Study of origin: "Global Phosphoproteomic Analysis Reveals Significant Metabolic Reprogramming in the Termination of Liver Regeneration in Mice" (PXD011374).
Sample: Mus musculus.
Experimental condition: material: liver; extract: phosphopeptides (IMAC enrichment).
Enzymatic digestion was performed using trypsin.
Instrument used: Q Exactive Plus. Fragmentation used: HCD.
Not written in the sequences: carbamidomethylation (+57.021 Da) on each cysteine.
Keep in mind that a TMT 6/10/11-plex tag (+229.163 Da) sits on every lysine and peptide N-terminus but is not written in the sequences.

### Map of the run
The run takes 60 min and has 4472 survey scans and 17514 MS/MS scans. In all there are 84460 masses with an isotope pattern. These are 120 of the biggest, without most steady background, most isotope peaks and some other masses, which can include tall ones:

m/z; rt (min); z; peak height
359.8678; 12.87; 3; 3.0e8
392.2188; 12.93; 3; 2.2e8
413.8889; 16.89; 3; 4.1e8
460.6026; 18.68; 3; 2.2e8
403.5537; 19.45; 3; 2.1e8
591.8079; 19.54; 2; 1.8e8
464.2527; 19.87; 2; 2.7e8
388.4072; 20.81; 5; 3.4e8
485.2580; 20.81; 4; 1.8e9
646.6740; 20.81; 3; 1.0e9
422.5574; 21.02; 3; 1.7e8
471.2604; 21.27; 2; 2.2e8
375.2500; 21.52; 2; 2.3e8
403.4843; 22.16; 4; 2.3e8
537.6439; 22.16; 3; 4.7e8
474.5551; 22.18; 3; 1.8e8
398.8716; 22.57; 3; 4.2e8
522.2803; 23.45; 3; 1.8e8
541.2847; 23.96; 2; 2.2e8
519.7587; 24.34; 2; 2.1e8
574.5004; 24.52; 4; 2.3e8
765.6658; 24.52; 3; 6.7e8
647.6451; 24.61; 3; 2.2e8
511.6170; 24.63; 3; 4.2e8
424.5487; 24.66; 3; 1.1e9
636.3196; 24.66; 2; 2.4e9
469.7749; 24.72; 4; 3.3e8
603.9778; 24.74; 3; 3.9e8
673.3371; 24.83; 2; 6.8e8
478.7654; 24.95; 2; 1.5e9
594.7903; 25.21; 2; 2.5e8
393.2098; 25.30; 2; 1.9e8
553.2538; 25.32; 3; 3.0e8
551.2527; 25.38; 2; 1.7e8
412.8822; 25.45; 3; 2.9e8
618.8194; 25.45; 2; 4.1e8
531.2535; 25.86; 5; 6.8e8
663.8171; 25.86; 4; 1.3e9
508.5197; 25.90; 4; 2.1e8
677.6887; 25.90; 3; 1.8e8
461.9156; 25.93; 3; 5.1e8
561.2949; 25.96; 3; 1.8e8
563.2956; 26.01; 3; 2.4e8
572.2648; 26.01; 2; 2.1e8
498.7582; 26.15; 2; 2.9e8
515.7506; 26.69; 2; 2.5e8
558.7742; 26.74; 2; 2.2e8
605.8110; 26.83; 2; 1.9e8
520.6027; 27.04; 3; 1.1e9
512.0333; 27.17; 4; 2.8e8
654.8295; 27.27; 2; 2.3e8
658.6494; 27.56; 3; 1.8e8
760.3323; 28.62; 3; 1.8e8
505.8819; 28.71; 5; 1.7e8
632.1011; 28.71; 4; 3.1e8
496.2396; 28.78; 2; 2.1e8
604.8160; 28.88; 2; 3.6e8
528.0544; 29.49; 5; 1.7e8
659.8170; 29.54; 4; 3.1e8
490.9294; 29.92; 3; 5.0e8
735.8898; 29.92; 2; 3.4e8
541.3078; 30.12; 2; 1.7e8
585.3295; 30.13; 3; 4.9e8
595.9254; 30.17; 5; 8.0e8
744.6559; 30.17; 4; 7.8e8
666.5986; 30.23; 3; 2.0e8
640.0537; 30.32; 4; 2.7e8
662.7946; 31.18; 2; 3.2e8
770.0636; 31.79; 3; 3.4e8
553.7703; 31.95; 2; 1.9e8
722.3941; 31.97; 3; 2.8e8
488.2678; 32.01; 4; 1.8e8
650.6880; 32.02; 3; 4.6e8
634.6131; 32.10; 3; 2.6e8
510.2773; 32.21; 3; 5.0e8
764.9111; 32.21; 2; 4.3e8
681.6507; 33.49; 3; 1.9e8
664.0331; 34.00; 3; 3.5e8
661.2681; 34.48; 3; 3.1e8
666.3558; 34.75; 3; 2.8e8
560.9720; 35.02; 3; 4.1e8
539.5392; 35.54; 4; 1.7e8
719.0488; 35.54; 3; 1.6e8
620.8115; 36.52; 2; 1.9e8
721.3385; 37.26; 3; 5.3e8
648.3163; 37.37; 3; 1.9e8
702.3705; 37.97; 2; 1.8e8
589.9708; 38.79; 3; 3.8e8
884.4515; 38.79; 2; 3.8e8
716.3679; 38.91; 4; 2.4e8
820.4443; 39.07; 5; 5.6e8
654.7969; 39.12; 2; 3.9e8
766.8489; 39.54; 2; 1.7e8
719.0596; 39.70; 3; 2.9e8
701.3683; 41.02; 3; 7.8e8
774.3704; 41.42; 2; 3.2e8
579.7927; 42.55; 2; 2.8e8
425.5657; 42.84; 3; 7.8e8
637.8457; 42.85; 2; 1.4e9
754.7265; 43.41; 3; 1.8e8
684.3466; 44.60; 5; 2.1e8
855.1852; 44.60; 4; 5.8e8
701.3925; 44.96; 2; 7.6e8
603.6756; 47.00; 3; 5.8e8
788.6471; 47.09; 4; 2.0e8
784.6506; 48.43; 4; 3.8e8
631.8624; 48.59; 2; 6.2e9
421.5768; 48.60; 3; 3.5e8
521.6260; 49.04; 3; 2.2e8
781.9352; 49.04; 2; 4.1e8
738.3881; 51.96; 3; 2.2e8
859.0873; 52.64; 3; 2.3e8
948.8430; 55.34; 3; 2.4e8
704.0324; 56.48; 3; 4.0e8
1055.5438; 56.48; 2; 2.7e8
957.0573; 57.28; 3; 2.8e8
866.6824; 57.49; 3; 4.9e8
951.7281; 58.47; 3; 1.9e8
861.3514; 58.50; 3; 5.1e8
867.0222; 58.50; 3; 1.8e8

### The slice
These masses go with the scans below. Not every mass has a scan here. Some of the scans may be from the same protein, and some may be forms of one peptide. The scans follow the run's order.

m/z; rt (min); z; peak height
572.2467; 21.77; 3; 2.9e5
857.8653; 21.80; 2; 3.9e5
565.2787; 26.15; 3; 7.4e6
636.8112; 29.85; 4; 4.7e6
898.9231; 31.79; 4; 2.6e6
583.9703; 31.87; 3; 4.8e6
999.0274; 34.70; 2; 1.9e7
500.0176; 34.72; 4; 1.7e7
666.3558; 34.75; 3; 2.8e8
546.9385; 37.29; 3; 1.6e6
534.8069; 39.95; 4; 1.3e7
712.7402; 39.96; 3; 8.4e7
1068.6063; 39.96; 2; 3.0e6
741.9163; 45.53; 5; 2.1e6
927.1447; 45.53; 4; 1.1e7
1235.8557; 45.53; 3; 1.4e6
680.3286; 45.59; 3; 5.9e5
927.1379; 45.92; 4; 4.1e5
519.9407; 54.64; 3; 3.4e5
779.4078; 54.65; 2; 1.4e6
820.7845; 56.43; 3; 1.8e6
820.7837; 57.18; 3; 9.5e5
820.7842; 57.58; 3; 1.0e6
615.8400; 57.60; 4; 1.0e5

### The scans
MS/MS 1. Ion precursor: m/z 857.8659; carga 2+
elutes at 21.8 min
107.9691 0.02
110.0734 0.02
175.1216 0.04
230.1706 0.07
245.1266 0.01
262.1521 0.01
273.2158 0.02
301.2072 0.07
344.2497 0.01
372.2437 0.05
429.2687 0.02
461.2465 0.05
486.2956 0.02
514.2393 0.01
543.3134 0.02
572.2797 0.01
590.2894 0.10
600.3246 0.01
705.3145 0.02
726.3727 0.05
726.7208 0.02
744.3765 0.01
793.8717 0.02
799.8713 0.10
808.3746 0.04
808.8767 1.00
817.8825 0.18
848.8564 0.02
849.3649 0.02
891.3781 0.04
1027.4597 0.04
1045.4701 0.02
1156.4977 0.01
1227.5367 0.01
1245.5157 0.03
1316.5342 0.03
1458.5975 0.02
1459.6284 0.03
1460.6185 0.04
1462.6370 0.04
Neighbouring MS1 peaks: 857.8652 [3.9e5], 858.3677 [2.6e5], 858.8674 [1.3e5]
Rank 1: AAGGGGGS(ph)GEDEAQSR [very high]
Protein: Golgi phosphoprotein 3 (Golph3, Q9CRA5)
Peak assignments:
ion	m/z
y1	175.1216
intact tag	230.1706
y2-NH3	245.1266
y2	262.1521
a1	273.2158
b1	301.2072
a2	344.2497
b2	372.2437
b3	429.2687
y4	461.2465
b4	486.2956
b5	543.3134
y5-H2O	572.2797
y5	590.2894
b6	600.3246
y6	705.3145
b8-H3PO4	726.3727
prec-H3PO4^2	808.8767
prec-H2O^2	848.8564
prec-NH3^2	849.3649
y8	891.3781
b11-H3PO4	1027.4597
b12-H3PO4	1156.4977
b13-H3PO4	1227.5367
y14-H3PO4	1245.5157
y15-H3PO4	1316.5342

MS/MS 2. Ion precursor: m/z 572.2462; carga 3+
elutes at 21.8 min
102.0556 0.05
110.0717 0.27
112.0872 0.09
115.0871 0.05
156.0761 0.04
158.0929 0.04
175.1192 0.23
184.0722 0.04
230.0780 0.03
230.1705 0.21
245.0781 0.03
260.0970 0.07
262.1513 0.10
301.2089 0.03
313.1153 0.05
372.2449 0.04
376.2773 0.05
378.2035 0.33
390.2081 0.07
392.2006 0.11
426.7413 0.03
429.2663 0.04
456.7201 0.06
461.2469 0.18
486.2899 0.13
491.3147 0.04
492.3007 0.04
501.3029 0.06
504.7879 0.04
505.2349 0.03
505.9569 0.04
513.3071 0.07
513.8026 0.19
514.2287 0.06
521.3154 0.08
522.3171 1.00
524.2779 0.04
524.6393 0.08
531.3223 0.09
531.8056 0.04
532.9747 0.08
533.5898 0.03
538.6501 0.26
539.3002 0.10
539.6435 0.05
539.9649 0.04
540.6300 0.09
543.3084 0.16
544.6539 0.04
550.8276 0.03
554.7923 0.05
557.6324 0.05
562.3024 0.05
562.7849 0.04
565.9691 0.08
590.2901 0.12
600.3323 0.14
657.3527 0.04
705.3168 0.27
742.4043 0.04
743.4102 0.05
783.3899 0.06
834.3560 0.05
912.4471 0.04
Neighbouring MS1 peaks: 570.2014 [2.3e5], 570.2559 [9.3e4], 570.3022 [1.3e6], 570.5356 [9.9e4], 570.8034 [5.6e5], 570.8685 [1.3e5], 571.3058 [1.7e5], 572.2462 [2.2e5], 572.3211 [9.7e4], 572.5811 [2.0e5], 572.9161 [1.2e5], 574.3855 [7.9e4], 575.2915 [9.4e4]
The same neutral mass as scan 1, at another charge and at about the same time. Recurring here: that scan's b4, b5, b6, y1, y2, y4, y5 and y6.
Rank 1: AAGGGGGS(ph)GEDEAQSR [very high]
Protein: Golgi phosphoprotein 3 (Golph3, Q9CRA5)
Peak assignments:
ion	m/z
immonium E	102.0556
immonium R-NH3	112.0872
y1-NH3	158.0929
y1	175.1192
intact tag	230.1705
y2	262.1513
b1	301.2089
b2	372.2449
y3	390.2081
b3	429.2663
y4	461.2469
b4	486.2899
b5	543.3084
y5	590.2901
b6	600.3323
b7	657.3527
y6	705.3168
b9-H3PO4	783.3899
y7	834.3560
b10-H3PO4	912.4471

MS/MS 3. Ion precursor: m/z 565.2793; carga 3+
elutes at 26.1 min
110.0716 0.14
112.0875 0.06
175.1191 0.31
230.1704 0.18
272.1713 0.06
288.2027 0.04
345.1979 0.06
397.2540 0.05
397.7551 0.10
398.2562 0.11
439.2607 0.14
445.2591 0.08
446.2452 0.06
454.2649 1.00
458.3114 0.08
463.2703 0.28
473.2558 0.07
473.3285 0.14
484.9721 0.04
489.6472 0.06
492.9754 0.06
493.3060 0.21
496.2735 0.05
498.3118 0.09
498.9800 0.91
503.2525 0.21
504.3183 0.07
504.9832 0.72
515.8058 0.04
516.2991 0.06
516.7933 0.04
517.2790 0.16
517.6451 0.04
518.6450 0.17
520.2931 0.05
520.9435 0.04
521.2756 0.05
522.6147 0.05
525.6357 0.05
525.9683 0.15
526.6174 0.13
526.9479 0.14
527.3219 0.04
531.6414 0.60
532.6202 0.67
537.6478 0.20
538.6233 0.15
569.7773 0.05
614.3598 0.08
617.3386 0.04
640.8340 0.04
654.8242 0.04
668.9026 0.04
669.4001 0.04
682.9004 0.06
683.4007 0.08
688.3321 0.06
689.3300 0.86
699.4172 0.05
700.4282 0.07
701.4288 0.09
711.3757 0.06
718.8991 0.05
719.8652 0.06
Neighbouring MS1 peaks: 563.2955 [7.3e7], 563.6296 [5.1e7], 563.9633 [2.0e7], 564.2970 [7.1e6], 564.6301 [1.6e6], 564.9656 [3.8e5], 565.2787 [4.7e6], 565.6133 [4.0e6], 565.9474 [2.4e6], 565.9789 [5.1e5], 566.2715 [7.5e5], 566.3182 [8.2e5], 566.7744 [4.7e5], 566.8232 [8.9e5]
Rank 1: DAGTDHRSS(ph)GIIR [moderate]; or DAGTDHRS(ph)SGIIR [very low]
The peaks do not settle the modification site.
Protein: Tight junction protein 1 (Tjp1, P39447)
Peak assignments (first sequence):
ion	m/z
immonium H	110.0716
immonium R-NH3	112.0875
y1	175.1191
intact tag	230.1704
y2	288.2027
b1	345.1979
a3	445.2591
y8-H3PO4^2	454.2649
y4	458.3114
b3	473.2558
y8^2	503.2525
prec-H3PO4^3	532.6202
b9-H3PO4^2	569.7773
y6-H3PO4	614.3598
b11-H3PO4^2	654.8242
b5	689.3300
b12-H3PO4^2	711.3757

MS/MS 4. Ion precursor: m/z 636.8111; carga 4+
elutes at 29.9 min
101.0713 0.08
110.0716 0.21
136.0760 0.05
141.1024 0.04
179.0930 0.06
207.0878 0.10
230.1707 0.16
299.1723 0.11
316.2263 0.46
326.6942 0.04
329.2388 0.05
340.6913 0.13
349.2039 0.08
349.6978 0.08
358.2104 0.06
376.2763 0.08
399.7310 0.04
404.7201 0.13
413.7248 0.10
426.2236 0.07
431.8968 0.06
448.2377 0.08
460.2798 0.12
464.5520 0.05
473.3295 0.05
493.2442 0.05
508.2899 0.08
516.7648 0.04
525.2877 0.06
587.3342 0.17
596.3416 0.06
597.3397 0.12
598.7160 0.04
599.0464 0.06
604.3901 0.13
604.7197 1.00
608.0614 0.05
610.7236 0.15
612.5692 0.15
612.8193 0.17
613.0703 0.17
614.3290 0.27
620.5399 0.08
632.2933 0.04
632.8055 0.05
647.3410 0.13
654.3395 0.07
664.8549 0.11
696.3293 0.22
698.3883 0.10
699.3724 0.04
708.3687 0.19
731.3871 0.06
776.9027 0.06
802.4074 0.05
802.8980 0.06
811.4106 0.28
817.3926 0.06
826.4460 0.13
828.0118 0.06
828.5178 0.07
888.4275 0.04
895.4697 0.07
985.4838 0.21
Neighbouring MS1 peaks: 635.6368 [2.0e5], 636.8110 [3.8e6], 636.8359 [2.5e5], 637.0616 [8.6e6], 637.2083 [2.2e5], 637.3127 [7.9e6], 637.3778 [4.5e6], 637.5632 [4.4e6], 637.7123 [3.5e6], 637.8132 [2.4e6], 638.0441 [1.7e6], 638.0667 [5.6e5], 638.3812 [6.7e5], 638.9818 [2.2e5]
Rank 1: T(ph)STLRHEEQPAPAYEVHNR [low]; or TS(ph)TLRHEEQPAPAYEVHNR [low]; or TST(ph)LRHEEQPAPAYEVHNR [very low]
The peaks do not settle the modification site.
Protein: Tight junction protein 1 (Tjp1, P39447)
Peak assignments (first sequence):
ion	m/z
immonium Q	101.0713
immonium H	110.0716
immonium Y	136.0760
intact tag	230.1707
y3	426.2236
b9^3	464.5520
y8^2	493.2442
y4	525.2877
b8^2	632.2933
y11-NH3^2	632.8055
b9-H3PO4^2	647.3410
y5	654.3395
b9^2	696.3293
b11-H3PO4^2	731.3871
y6	817.3926
y7	888.4275
y8	985.4838

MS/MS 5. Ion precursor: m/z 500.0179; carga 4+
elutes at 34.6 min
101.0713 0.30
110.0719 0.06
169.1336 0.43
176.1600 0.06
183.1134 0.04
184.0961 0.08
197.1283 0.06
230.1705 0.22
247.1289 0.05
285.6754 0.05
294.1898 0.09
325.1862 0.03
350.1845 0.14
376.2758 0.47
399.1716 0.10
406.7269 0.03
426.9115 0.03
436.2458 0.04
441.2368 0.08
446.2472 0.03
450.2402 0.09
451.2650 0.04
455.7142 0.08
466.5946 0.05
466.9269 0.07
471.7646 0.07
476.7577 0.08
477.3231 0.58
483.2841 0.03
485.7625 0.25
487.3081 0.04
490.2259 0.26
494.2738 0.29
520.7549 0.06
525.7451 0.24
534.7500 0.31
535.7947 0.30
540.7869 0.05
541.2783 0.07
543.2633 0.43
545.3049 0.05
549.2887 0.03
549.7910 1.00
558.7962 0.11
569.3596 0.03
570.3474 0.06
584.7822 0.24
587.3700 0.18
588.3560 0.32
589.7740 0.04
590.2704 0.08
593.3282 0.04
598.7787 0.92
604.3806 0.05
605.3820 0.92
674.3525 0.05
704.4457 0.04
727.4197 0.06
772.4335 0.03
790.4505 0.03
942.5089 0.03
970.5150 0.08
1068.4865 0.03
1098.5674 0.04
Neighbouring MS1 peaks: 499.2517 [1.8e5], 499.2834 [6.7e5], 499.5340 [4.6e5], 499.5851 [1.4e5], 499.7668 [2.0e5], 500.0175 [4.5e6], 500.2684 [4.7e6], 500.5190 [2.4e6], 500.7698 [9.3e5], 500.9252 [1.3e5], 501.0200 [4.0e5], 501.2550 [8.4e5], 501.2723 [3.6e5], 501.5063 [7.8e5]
Rank 1: S(ph)REDLSAQPVQTK [very high]
Protein: Tight junction protein 1 (Tjp1, P39447)
Peak assignments:
ion	m/z
immonium Q	101.0713
internal PV-CO	169.1336
internal PV	197.1283
intact tag	230.1705
y3-H2O^2	294.1898
internal QPV	325.1862
b4-H3PO4^2	350.1845
y1	376.2758
b4^2	399.1716
b5-H3PO4^2	406.7269
b6-H3PO4^2	450.2402
b5^2	455.7142
y2	477.3231
b7-H3PO4^2	485.7625
b6-H2O^2	490.2259
b7-H2O^2	525.7451
b7^2	534.7500
b8-H3PO4^2	549.7910
y3-H2O	587.3700
y3-NH3	588.3560
b8-H2O^2	589.7740
b8-NH3^2	590.2704
b8^2	598.7787
y3	605.3820
y4	704.4457
b7-H3PO4	970.5150
b7	1068.4865
b8-H3PO4	1098.5674

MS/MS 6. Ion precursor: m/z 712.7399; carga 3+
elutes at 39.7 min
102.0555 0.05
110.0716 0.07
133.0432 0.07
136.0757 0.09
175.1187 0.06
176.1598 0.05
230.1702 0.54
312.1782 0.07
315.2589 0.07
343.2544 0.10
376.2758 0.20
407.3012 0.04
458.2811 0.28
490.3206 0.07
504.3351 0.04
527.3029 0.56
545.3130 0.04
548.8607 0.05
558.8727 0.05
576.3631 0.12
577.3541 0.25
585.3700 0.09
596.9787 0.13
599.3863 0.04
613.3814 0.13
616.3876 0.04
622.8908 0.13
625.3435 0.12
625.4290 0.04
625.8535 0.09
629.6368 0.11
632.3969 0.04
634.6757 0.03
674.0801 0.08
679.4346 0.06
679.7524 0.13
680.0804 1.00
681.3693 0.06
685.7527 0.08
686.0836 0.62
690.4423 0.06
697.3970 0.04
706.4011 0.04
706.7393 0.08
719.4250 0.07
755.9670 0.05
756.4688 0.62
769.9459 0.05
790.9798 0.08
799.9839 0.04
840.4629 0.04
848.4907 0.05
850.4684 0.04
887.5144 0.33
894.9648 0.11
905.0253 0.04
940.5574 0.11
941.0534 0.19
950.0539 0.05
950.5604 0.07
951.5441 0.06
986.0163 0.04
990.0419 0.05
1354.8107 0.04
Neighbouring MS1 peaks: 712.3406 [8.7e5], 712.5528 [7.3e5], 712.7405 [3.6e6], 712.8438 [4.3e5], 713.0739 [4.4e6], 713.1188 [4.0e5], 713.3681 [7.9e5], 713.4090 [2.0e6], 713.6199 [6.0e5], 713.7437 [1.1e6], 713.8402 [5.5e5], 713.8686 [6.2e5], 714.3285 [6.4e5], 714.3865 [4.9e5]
Rank 1: IDS(ph)PGLKPASQQK [very high]
Protein: Tight junction protein 1 (Tjp1, P39447)
Peak assignments:
ion	m/z
intact tag	230.1702
a1	315.2589
b1	343.2544
y1	376.2758
b2	458.2811
y2	504.3351
b3-H3PO4	527.3029
b7-H3PO4^2	576.3631
y7^2	622.8908
y3	632.3969
y8^2	679.4346
prec-H3PO4^3	680.0804
prec-H2O^3	706.7393
y4	719.4250
y10^2	756.4688
y11-H3PO4^2	790.9798
y12-H3PO4^2	848.4907
y6	887.5144

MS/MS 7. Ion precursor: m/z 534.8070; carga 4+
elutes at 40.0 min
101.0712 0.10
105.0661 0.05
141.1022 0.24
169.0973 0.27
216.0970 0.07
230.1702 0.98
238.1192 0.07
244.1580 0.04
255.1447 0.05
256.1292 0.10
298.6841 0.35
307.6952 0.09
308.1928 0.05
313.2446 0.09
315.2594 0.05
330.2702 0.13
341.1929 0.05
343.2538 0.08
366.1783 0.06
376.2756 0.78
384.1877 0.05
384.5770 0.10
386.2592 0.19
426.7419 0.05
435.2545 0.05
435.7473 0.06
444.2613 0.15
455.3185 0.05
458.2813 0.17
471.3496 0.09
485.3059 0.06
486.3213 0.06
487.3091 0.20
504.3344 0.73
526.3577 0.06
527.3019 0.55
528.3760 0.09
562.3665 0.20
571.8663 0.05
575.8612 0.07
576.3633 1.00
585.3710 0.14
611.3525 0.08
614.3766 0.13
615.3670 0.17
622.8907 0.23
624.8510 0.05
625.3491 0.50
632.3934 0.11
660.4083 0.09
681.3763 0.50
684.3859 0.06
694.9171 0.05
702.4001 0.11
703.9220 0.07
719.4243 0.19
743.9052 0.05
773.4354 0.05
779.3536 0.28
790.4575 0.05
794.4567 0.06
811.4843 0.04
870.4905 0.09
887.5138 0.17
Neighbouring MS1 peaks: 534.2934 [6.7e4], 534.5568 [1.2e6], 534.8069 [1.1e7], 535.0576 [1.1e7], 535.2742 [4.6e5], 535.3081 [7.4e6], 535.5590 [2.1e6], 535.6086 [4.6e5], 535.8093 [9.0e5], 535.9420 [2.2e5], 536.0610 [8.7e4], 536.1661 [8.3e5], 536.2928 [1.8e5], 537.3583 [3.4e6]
Same neutral mass as scan 6, at another charge and at about the same time. Recurring here: that scan's b1, b2, y1, y2, y3, y4, y6 and y7^2.
Rank 1: IDS(ph)PGLKPASQQK [very high]
Protein: Tight junction protein 1 (Tjp1, P39447)
Peak assignments:
ion	m/z
immonium Q	101.0712
internal PA-CO	141.1022
internal PA	169.0973
internal SQ	216.0970
intact tag	230.1702
internal PAS-H2O	238.1192
y2-NH3^2	244.1580
internal PAS	256.1292
a1	315.2594
b1	343.2538
y1	376.2756
internal PASQ	384.1877
y6-H2O^2	435.2545
y6-NH3^2	435.7473
y6^2	444.2613
internal KP	455.3185
b2	458.2813
internal LK	471.3496
y2-H2O	486.3213
y2-NH3	487.3091
y2	504.3344
internal KPA	526.3577
b3-H3PO4	527.3019
b7-H3PO4^2	576.3633
y7-NH3^2	614.3766
y3-NH3	615.3670
y7^2	622.8907
b7^2	625.3491
y3	632.3934
b9-H3PO4^2	660.4083
b5-H3PO4	681.3763
y4-NH3	702.4001
b10-H3PO4^2	703.9220
y4	719.4243
b10-H2O^2	743.9052
y5-NH3	773.4354
b5	779.3536
y5	790.4575
b6-H3PO4	794.4567
y6-NH3	870.4905
y6	887.5138

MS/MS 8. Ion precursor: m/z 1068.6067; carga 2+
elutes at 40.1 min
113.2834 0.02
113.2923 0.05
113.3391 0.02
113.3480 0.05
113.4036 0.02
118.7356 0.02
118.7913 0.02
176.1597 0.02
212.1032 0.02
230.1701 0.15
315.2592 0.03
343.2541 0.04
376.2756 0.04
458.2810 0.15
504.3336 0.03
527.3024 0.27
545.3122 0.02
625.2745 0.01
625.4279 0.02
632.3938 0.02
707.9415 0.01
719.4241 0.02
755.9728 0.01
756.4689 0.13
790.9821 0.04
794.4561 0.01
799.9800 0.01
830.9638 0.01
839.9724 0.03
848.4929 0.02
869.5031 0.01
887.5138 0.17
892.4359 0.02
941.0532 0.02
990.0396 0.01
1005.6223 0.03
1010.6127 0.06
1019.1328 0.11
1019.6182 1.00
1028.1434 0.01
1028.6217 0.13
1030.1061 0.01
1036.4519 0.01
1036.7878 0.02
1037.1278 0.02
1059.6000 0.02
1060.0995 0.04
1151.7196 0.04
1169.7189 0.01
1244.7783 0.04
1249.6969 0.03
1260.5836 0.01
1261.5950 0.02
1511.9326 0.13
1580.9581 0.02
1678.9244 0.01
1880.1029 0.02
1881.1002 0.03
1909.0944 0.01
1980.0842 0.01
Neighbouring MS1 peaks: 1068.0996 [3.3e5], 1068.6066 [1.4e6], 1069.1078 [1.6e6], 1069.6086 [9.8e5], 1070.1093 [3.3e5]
Same neutral mass as scan 7, at another charge and at about the same time. Shared peaks include that scan's b1, b2, y1, y2, y3, y4 and y6.
Rank 1: IDS(ph)PGLKPASQQK [very high]
Protein: Tight junction protein 1 (Tjp1, P39447)
Peak assignments:
ion	m/z
intact tag	230.1701
a1	315.2592
b1	343.2541
y1	376.2756
b2	458.2810
y2	504.3336
b3-H3PO4	527.3024
b3	625.2745
y3	632.3938
y9^2	707.9415
y4	719.4241
y10^2	756.4689
y11-H3PO4^2	790.9821
b6-H3PO4	794.4561
y11-H2O^2	830.9638
y11^2	839.9724
y12-H3PO4^2	848.4929
y6-H2O	869.5031
y6	887.5138
b6	892.4359
prec-H3PO4^2	1019.6182
prec-H2O^2	1059.6000
prec-NH3^2	1060.0995
b7-H3PO4	1151.7196
y7	1244.7783
b7	1249.6969
y10	1511.9326
y11-H3PO4	1580.9581
y11	1678.9244

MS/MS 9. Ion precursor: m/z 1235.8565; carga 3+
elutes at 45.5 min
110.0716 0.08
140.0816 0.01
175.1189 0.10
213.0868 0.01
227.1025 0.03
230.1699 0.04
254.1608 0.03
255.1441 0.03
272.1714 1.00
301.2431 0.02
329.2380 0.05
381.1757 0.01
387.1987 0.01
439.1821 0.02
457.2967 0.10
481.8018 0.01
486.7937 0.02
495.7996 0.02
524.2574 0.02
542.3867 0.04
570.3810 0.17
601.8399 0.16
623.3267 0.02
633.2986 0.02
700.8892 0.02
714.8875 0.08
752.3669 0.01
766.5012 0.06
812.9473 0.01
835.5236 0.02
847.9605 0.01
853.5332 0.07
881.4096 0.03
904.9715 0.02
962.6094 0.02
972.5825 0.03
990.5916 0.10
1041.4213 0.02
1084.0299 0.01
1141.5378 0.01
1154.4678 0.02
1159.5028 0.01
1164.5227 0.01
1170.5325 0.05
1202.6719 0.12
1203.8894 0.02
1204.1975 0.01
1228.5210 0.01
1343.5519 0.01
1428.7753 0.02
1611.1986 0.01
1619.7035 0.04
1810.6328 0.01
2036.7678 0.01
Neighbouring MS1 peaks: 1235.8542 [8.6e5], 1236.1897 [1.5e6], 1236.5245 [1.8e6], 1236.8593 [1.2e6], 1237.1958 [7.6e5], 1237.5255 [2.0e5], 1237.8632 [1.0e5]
Rank 1: VQIPVSHPDPEPVS(ph)DNEDDS(ph)YDEEVHDPR [very high]
Protein: Tight junction protein 1 (Tjp1, P39447)
Peak assignments:
ion	m/z
immonium H	110.0716
y1	175.1189
internal PD	213.0868
internal PE	227.1025
intact tag	230.1699
y2-H2O	254.1608
y2-NH3	255.1441
y2	272.1714
a1	301.2431
b1	329.2380
y3	387.1987
internal PDPE	439.1821
b2	457.2967
b7-H2O^2	486.7937
b7^2	495.7996
y4	524.2574
a3	542.3867
b3	570.3810
b9^2	601.8399
y5	623.3267
internal PVSHPD	633.2986
b11^2	714.8875
y6	752.3669
b5	766.5012
b13^2	812.9473
b6-H2O	835.5236
b6	853.5332
y7	881.4096
b15-H3PO4^2	904.9715
b7-H2O	972.5825
b7	990.5916
b18-H3PO4^2	1084.0299
b19-H3PO4^2	1141.5378
y9	1159.5028
b9	1202.6719
y10-H3PO4	1228.5210
y11-H3PO4	1343.5519
b11	1428.7753
b26-H3PO4^2	1611.1986

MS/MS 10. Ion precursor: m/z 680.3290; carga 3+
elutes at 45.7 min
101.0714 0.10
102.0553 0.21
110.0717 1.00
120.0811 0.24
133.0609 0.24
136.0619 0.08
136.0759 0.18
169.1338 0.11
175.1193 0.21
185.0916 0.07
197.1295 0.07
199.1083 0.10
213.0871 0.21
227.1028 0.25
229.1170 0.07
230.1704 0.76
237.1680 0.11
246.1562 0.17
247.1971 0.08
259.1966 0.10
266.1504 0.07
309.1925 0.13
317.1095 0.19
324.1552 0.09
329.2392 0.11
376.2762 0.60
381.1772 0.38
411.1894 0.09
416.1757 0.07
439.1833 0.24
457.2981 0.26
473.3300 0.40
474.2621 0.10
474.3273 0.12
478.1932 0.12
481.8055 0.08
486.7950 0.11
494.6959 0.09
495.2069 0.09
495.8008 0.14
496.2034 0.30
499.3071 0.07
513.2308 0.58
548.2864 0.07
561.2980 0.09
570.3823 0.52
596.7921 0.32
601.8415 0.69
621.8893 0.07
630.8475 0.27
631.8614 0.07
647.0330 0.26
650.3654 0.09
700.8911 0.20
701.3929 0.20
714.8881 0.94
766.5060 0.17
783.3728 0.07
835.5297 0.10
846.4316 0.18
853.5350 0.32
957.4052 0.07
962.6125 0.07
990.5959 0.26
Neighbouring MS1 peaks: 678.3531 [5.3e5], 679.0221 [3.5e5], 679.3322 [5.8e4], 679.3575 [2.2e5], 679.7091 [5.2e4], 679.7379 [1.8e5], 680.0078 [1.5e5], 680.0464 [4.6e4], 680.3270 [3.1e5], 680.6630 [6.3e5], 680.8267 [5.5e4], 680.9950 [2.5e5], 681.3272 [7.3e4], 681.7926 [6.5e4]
Compared with scan 9, the neutral mass is about 1666.58 Da lighter. Recurring here: that scan's b2, b3, b5, b6, b7, b7^2, b9^2 and b11^2.
Rank 1: VQIPVSHPDPEPVS(ph)DN [very high]
Protein: Tight junction protein 1 (Tjp1, P39447)
Peak assignments:
ion	m/z
immonium Q	101.0714
immonium E	102.0553
immonium H	110.0717
y1	133.0609
internal PV-CO	169.1338
internal PD-CO	185.0916
internal PV	197.1295
internal PE-CO	199.1083
internal PD	213.0871
internal PE	227.1028
intact tag	230.1704
y3-H3PO4	317.1095
internal PEP	324.1552
b1	329.2392
y4-H3PO4	416.1757
internal PDPE	439.1833
b2	457.2981
b7-H2O^2	486.7950
b7^2	495.8008
y5-H3PO4	513.2308
b3	570.3823
b9^2	601.8415
b10^2	650.3654
b11^2	714.8881
b5	766.5060
b6-H2O	835.5297
b6	853.5350
b7	990.5959

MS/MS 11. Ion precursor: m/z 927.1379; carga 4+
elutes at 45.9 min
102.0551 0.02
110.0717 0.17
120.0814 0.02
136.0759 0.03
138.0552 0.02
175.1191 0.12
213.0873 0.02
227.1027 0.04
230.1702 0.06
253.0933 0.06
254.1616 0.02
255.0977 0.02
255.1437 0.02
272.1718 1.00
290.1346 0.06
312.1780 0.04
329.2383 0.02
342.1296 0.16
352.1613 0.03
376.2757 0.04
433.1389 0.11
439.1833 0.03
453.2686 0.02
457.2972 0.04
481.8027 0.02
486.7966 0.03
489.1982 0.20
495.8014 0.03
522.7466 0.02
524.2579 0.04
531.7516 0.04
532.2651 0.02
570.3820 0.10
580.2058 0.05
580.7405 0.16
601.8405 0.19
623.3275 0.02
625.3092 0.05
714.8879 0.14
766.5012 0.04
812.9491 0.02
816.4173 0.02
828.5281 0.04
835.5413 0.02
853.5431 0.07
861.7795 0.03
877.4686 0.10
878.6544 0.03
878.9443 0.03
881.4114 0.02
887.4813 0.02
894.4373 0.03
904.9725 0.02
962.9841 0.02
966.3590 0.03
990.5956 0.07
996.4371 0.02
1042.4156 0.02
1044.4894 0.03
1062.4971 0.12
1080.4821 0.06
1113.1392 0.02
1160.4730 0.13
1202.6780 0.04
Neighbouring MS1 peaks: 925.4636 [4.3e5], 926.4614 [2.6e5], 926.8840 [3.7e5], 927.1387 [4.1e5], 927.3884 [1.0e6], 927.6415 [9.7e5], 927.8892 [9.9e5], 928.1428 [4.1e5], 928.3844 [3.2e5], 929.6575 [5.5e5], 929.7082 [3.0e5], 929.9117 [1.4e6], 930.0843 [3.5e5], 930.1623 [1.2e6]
Rank 1: VQIPVSHPDPEPVS(ph)DNEDDS(ph)YDEEVHDPR [low]; or VQIPVSHPDPEPVS(ph)DNEDDSY(ph)DEEVHDPR [very low]; or VQIPVSHPDPEPVSDNEDDS(ph)Y(ph)DEEVHDPR [very low]
The peaks do not settle the modification site.
Protein: Tight junction protein 1 (Tjp1, P39447)
Peak assignments (first sequence):
ion	m/z
immonium E	102.0551
immonium H	110.0717
immonium Y	136.0759
y1	175.1191
internal PD	213.0873
internal PE	227.1027
intact tag	230.1702
internal HD	253.0933
y2-H2O	254.1616
y2-NH3	255.1437
y2	272.1718
b1	329.2383
internal DPE	342.1296
internal VHD	352.1613
internal PDPE	439.1833
b2	457.2972
b7-H2O^2	486.7966
b7^2	495.8014
y4	524.2579
b3	570.3820
b9^2	601.8405
y5	623.3275
b11^2	714.8879
b5	766.5012
b13^2	812.9491
b6	853.5431
y7	881.4114
b15-H3PO4^2	904.9725
b7	990.5956
y8	996.4371
b9	1202.6780

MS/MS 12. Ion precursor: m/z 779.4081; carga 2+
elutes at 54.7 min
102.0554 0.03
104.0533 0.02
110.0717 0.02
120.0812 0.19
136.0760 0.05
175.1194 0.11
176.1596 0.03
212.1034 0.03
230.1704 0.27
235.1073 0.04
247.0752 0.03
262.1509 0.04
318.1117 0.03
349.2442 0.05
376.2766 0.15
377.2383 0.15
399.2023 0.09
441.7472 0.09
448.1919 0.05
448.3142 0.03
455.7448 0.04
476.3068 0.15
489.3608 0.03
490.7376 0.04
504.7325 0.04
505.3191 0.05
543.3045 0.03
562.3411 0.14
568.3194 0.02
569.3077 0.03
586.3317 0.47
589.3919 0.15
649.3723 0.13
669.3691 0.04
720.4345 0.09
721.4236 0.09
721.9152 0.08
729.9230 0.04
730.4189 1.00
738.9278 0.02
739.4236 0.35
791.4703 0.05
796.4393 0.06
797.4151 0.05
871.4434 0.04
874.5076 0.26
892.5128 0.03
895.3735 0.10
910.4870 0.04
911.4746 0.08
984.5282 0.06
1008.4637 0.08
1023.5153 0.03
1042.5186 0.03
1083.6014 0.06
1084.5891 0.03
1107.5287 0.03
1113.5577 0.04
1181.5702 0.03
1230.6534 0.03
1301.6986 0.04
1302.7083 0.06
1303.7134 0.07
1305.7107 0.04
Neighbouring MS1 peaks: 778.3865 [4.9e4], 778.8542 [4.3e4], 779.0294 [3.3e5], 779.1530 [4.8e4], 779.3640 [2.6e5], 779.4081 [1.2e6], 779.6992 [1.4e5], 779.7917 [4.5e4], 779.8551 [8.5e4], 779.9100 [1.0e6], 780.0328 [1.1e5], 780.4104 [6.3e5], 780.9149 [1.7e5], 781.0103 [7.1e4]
Rank 1: FVLMAT(ph)PNLSR [very high]
Protein: Arf-GAP with GTPase, ANK repeat and PH domain-containing protein 1 (Agap1, Q8BXK8)
Peak assignments:
ion	m/z
immonium M	104.0533
immonium F	120.0812
y1	175.1194
internal PN	212.1034
intact tag	230.1704
y2	262.1509
a1	349.2442
b1	377.2383
a2	448.3142
b2	476.3068
y5-H2O	568.3194
y5-NH3	569.3077
y5	586.3317
b3	589.3919
y6-H3PO4	669.3691
b4	720.4345
prec-H3PO4^2	730.4189
b5	791.4703
y8-H3PO4	871.4434
b6-H3PO4	874.5076
y9-H3PO4	984.5282
y10-H3PO4	1083.6014
y10	1181.5702

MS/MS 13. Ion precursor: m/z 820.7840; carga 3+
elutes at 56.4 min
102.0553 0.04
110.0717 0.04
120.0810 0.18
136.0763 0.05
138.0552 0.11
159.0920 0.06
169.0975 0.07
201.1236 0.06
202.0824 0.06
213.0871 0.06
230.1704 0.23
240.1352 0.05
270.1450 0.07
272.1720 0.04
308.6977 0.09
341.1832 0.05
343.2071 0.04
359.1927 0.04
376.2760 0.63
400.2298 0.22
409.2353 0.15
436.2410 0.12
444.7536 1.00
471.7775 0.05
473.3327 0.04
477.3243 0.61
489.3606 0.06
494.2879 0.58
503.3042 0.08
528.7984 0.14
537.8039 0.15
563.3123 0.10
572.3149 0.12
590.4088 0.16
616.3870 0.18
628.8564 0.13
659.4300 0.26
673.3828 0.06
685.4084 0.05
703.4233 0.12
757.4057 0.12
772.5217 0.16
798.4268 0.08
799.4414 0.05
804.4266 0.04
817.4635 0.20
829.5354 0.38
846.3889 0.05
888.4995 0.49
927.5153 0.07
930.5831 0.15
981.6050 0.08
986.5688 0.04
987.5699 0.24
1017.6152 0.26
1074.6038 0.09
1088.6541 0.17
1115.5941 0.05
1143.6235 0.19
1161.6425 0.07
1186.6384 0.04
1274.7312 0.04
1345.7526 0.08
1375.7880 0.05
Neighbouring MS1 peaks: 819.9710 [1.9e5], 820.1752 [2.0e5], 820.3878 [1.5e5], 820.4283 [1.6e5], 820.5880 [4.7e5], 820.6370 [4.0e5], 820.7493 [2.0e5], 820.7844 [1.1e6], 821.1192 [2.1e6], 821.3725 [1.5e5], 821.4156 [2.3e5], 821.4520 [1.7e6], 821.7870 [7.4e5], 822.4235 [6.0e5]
Rank 1: ATTLSNAVSSLASTGLS(ph)LTK [very high]
Protein: Phosphatidylinositol-binding clathrin assembly protein (Picalm, Q7M6Y3)
Peak assignments:
ion	m/z
internal LS	201.1236
internal SN	202.0824
intact tag	230.1704
internal SSLA	359.1927
y1	376.2760
y2	477.3243
b3	503.3042
y3	590.4088
b4	616.3870
y4-H3PO4	659.4300
b5-H2O	685.4084
b5	703.4233
y4	757.4057
y5-H3PO4	772.5217
b6	817.4635
y6-H3PO4	829.5354
b7	888.4995
y6	927.5153
y7-H3PO4	930.5831
b8	987.5699
y8-H3PO4	1017.6152
b9	1074.6038
y9-H3PO4	1088.6541
y8	1115.5941
b10-H2O	1143.6235
b10	1161.6425
y9	1186.6384
b11	1274.7312
b12	1345.7526
y12-H3PO4	1375.7880

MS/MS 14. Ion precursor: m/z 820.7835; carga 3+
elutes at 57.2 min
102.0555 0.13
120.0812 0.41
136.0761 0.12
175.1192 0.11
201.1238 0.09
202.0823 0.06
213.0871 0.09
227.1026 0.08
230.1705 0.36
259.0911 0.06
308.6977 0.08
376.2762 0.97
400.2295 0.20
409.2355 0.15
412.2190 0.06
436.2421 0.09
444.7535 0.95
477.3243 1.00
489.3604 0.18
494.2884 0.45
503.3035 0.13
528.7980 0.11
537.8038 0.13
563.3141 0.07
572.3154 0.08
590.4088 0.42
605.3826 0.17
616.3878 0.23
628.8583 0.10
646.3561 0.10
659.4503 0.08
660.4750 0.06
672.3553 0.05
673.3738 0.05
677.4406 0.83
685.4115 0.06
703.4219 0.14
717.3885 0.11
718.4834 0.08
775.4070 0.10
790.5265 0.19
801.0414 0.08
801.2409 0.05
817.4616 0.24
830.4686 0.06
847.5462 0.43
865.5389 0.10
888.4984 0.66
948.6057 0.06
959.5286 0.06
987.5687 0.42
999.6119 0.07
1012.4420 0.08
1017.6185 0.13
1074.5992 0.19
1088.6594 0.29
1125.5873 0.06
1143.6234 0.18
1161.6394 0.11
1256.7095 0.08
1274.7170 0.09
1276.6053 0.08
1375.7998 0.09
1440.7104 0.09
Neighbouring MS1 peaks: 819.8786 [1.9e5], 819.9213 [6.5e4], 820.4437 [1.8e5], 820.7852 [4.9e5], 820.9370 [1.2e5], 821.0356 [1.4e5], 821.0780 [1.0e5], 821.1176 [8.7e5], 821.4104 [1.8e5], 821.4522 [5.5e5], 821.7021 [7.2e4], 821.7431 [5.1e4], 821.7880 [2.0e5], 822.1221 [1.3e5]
Same precursor as scan 13. A modification may sit on another residue here, which would move the fragments between the two sites. Recurring here: that scan's b7, b8, b9, b10, b11, y1, y2 and y3.
Rank 1: ATTLSNAVSSLAS(ph)TGLSLTK [high]; or ATTLSNAVSSLAST(ph)GLSLTK [very low]
The peaks do not settle the modification site.
Protein: Phosphatidylinositol-binding clathrin assembly protein (Picalm, Q7M6Y3)
Peak assignments (first sequence):
ion	m/z
internal LS	201.1238
internal SN	202.0823
intact tag	230.1705
y1	376.2762
y2	477.3243
b3	503.3035
y3	590.4088
b4	616.3878
y4	677.4406
b5-H2O	685.4115
b5	703.4219
y5	790.5265
b6	817.4616
y6	847.5462
b7	888.4984
b8	987.5687
y8-H3PO4	1017.6185
b9	1074.5992
y9-H3PO4	1088.6594
b10-H2O	1143.6234
b10	1161.6394
b11-H2O	1256.7095
b11	1274.7170
y12-H3PO4	1375.7998

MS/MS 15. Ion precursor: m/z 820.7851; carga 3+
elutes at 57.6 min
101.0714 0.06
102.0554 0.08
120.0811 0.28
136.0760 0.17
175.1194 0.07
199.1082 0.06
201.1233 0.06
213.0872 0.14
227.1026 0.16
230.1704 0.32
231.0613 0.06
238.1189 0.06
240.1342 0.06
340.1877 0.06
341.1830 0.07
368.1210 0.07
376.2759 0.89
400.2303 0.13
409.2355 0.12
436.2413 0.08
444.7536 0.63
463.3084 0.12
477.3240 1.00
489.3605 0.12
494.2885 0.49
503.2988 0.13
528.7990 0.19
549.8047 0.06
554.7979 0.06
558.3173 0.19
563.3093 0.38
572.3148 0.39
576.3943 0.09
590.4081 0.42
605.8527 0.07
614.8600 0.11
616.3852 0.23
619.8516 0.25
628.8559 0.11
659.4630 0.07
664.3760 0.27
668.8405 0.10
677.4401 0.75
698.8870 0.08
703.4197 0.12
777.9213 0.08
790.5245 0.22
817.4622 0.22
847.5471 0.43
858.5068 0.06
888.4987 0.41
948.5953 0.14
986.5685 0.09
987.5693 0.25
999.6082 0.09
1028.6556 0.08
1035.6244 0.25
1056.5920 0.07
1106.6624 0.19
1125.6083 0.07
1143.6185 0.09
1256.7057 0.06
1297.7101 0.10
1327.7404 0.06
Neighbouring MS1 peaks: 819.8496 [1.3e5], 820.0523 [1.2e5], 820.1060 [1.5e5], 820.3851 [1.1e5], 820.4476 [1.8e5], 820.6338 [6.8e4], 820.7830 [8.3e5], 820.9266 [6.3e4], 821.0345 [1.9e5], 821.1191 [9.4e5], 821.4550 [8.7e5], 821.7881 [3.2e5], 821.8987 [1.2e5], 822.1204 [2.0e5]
Same precursor as scan 13. A modification may sit on another residue here, which would move the fragments between the two sites. Recurring here: scan 13's b4, b5, b6, b7, b8, y1, y2 and y3.
Rank 1: ATTLSNAVS(ph)SLASTGLSLTK [high]; or ATTLSNAVSS(ph)LASTGLSLTK [very low]
The peaks do not settle the modification site.
Protein: Phosphatidylinositol-binding clathrin assembly protein (Picalm, Q7M6Y3)
Peak assignments (first sequence):
ion	m/z
internal LS	201.1233
intact tag	230.1704
internal S(ph)SL	368.1210
y1	376.2759
y2	477.3240
b3	503.2988
y3	590.4081
b4	616.3852
y4	677.4401
b5	703.4197
y13-H2O^2	777.9213
y5	790.5245
b6	817.4622
y6	847.5471
b7	888.4987
y7	948.5953
b8	987.5693
y8	1035.6244
b9-H3PO4	1056.5920
y9	1106.6624
b10-H3PO4	1143.6185
b11-H3PO4	1256.7057
b12-H3PO4	1327.7404

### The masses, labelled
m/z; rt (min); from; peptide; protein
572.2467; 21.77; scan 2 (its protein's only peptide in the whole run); AAGGGGGS(ph)GEDEAQSR; Golph3 (rests on one peptide)
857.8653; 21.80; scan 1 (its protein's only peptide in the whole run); AAGGGGGS(ph)GEDEAQSR; Golph3 (rests on one peptide)
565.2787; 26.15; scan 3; DAGTDHRSS(ph)GIIR (site uncertain); Tjp1
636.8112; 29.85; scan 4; T(ph)STLRHEEQPAPAYEVHNR (site uncertain); Tjp1
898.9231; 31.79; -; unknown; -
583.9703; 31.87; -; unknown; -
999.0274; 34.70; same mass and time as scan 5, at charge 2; S(ph)REDLSAQPVQTK; Tjp1
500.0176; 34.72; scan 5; S(ph)REDLSAQPVQTK; Tjp1
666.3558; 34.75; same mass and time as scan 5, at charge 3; S(ph)REDLSAQPVQTK; Tjp1
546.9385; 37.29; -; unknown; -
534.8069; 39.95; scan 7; IDS(ph)PGLKPASQQK; Tjp1
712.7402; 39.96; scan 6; IDS(ph)PGLKPASQQK; Tjp1
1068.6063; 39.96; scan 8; IDS(ph)PGLKPASQQK; Tjp1
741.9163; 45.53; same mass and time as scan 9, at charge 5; VQIPVSHPDPEPVS(ph)DNEDDS(ph)YDEEVHDPR; Tjp1
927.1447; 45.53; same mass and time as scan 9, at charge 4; VQIPVSHPDPEPVS(ph)DNEDDS(ph)YDEEVHDPR; Tjp1
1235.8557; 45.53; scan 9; VQIPVSHPDPEPVS(ph)DNEDDS(ph)YDEEVHDPR; Tjp1
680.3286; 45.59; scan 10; VQIPVSHPDPEPVS(ph)DN; Tjp1
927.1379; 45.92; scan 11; VQIPVSHPDPEPVS(ph)DNEDDS(ph)YDEEVHDPR (site uncertain); Tjp1
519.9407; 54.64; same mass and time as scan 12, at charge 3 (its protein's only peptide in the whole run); FVLMAT(ph)PNLSR; Agap1 (rests on one peptide)
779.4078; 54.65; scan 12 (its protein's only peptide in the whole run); FVLMAT(ph)PNLSR; Agap1 (rests on one peptide)
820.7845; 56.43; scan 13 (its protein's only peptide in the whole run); ATTLSNAVSSLASTGLS(ph)LTK; Picalm (rests on one peptide)
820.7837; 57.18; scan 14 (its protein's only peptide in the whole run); ATTLSNAVSSLAS(ph)TGLSLTK (site uncertain); Picalm (rests on one peptide)
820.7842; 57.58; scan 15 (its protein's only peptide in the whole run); ATTLSNAVS(ph)SLASTGLSLTK (site uncertain); Picalm (rests on one peptide)
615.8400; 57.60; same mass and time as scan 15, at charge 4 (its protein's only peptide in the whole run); ATTLSNAVS(ph)SLASTGLSLTK (site uncertain); Picalm (rests on one peptide)

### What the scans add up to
- Scans 3, 4, 5, 6, 7, 8, 9, 10 and 11: 6 peptides of Tight junction protein 1 (Tjp1, P39447). These scans cover residues 112-140, 617-629, 678-690, 910-922 and 1151-1169 of its 1745 residues.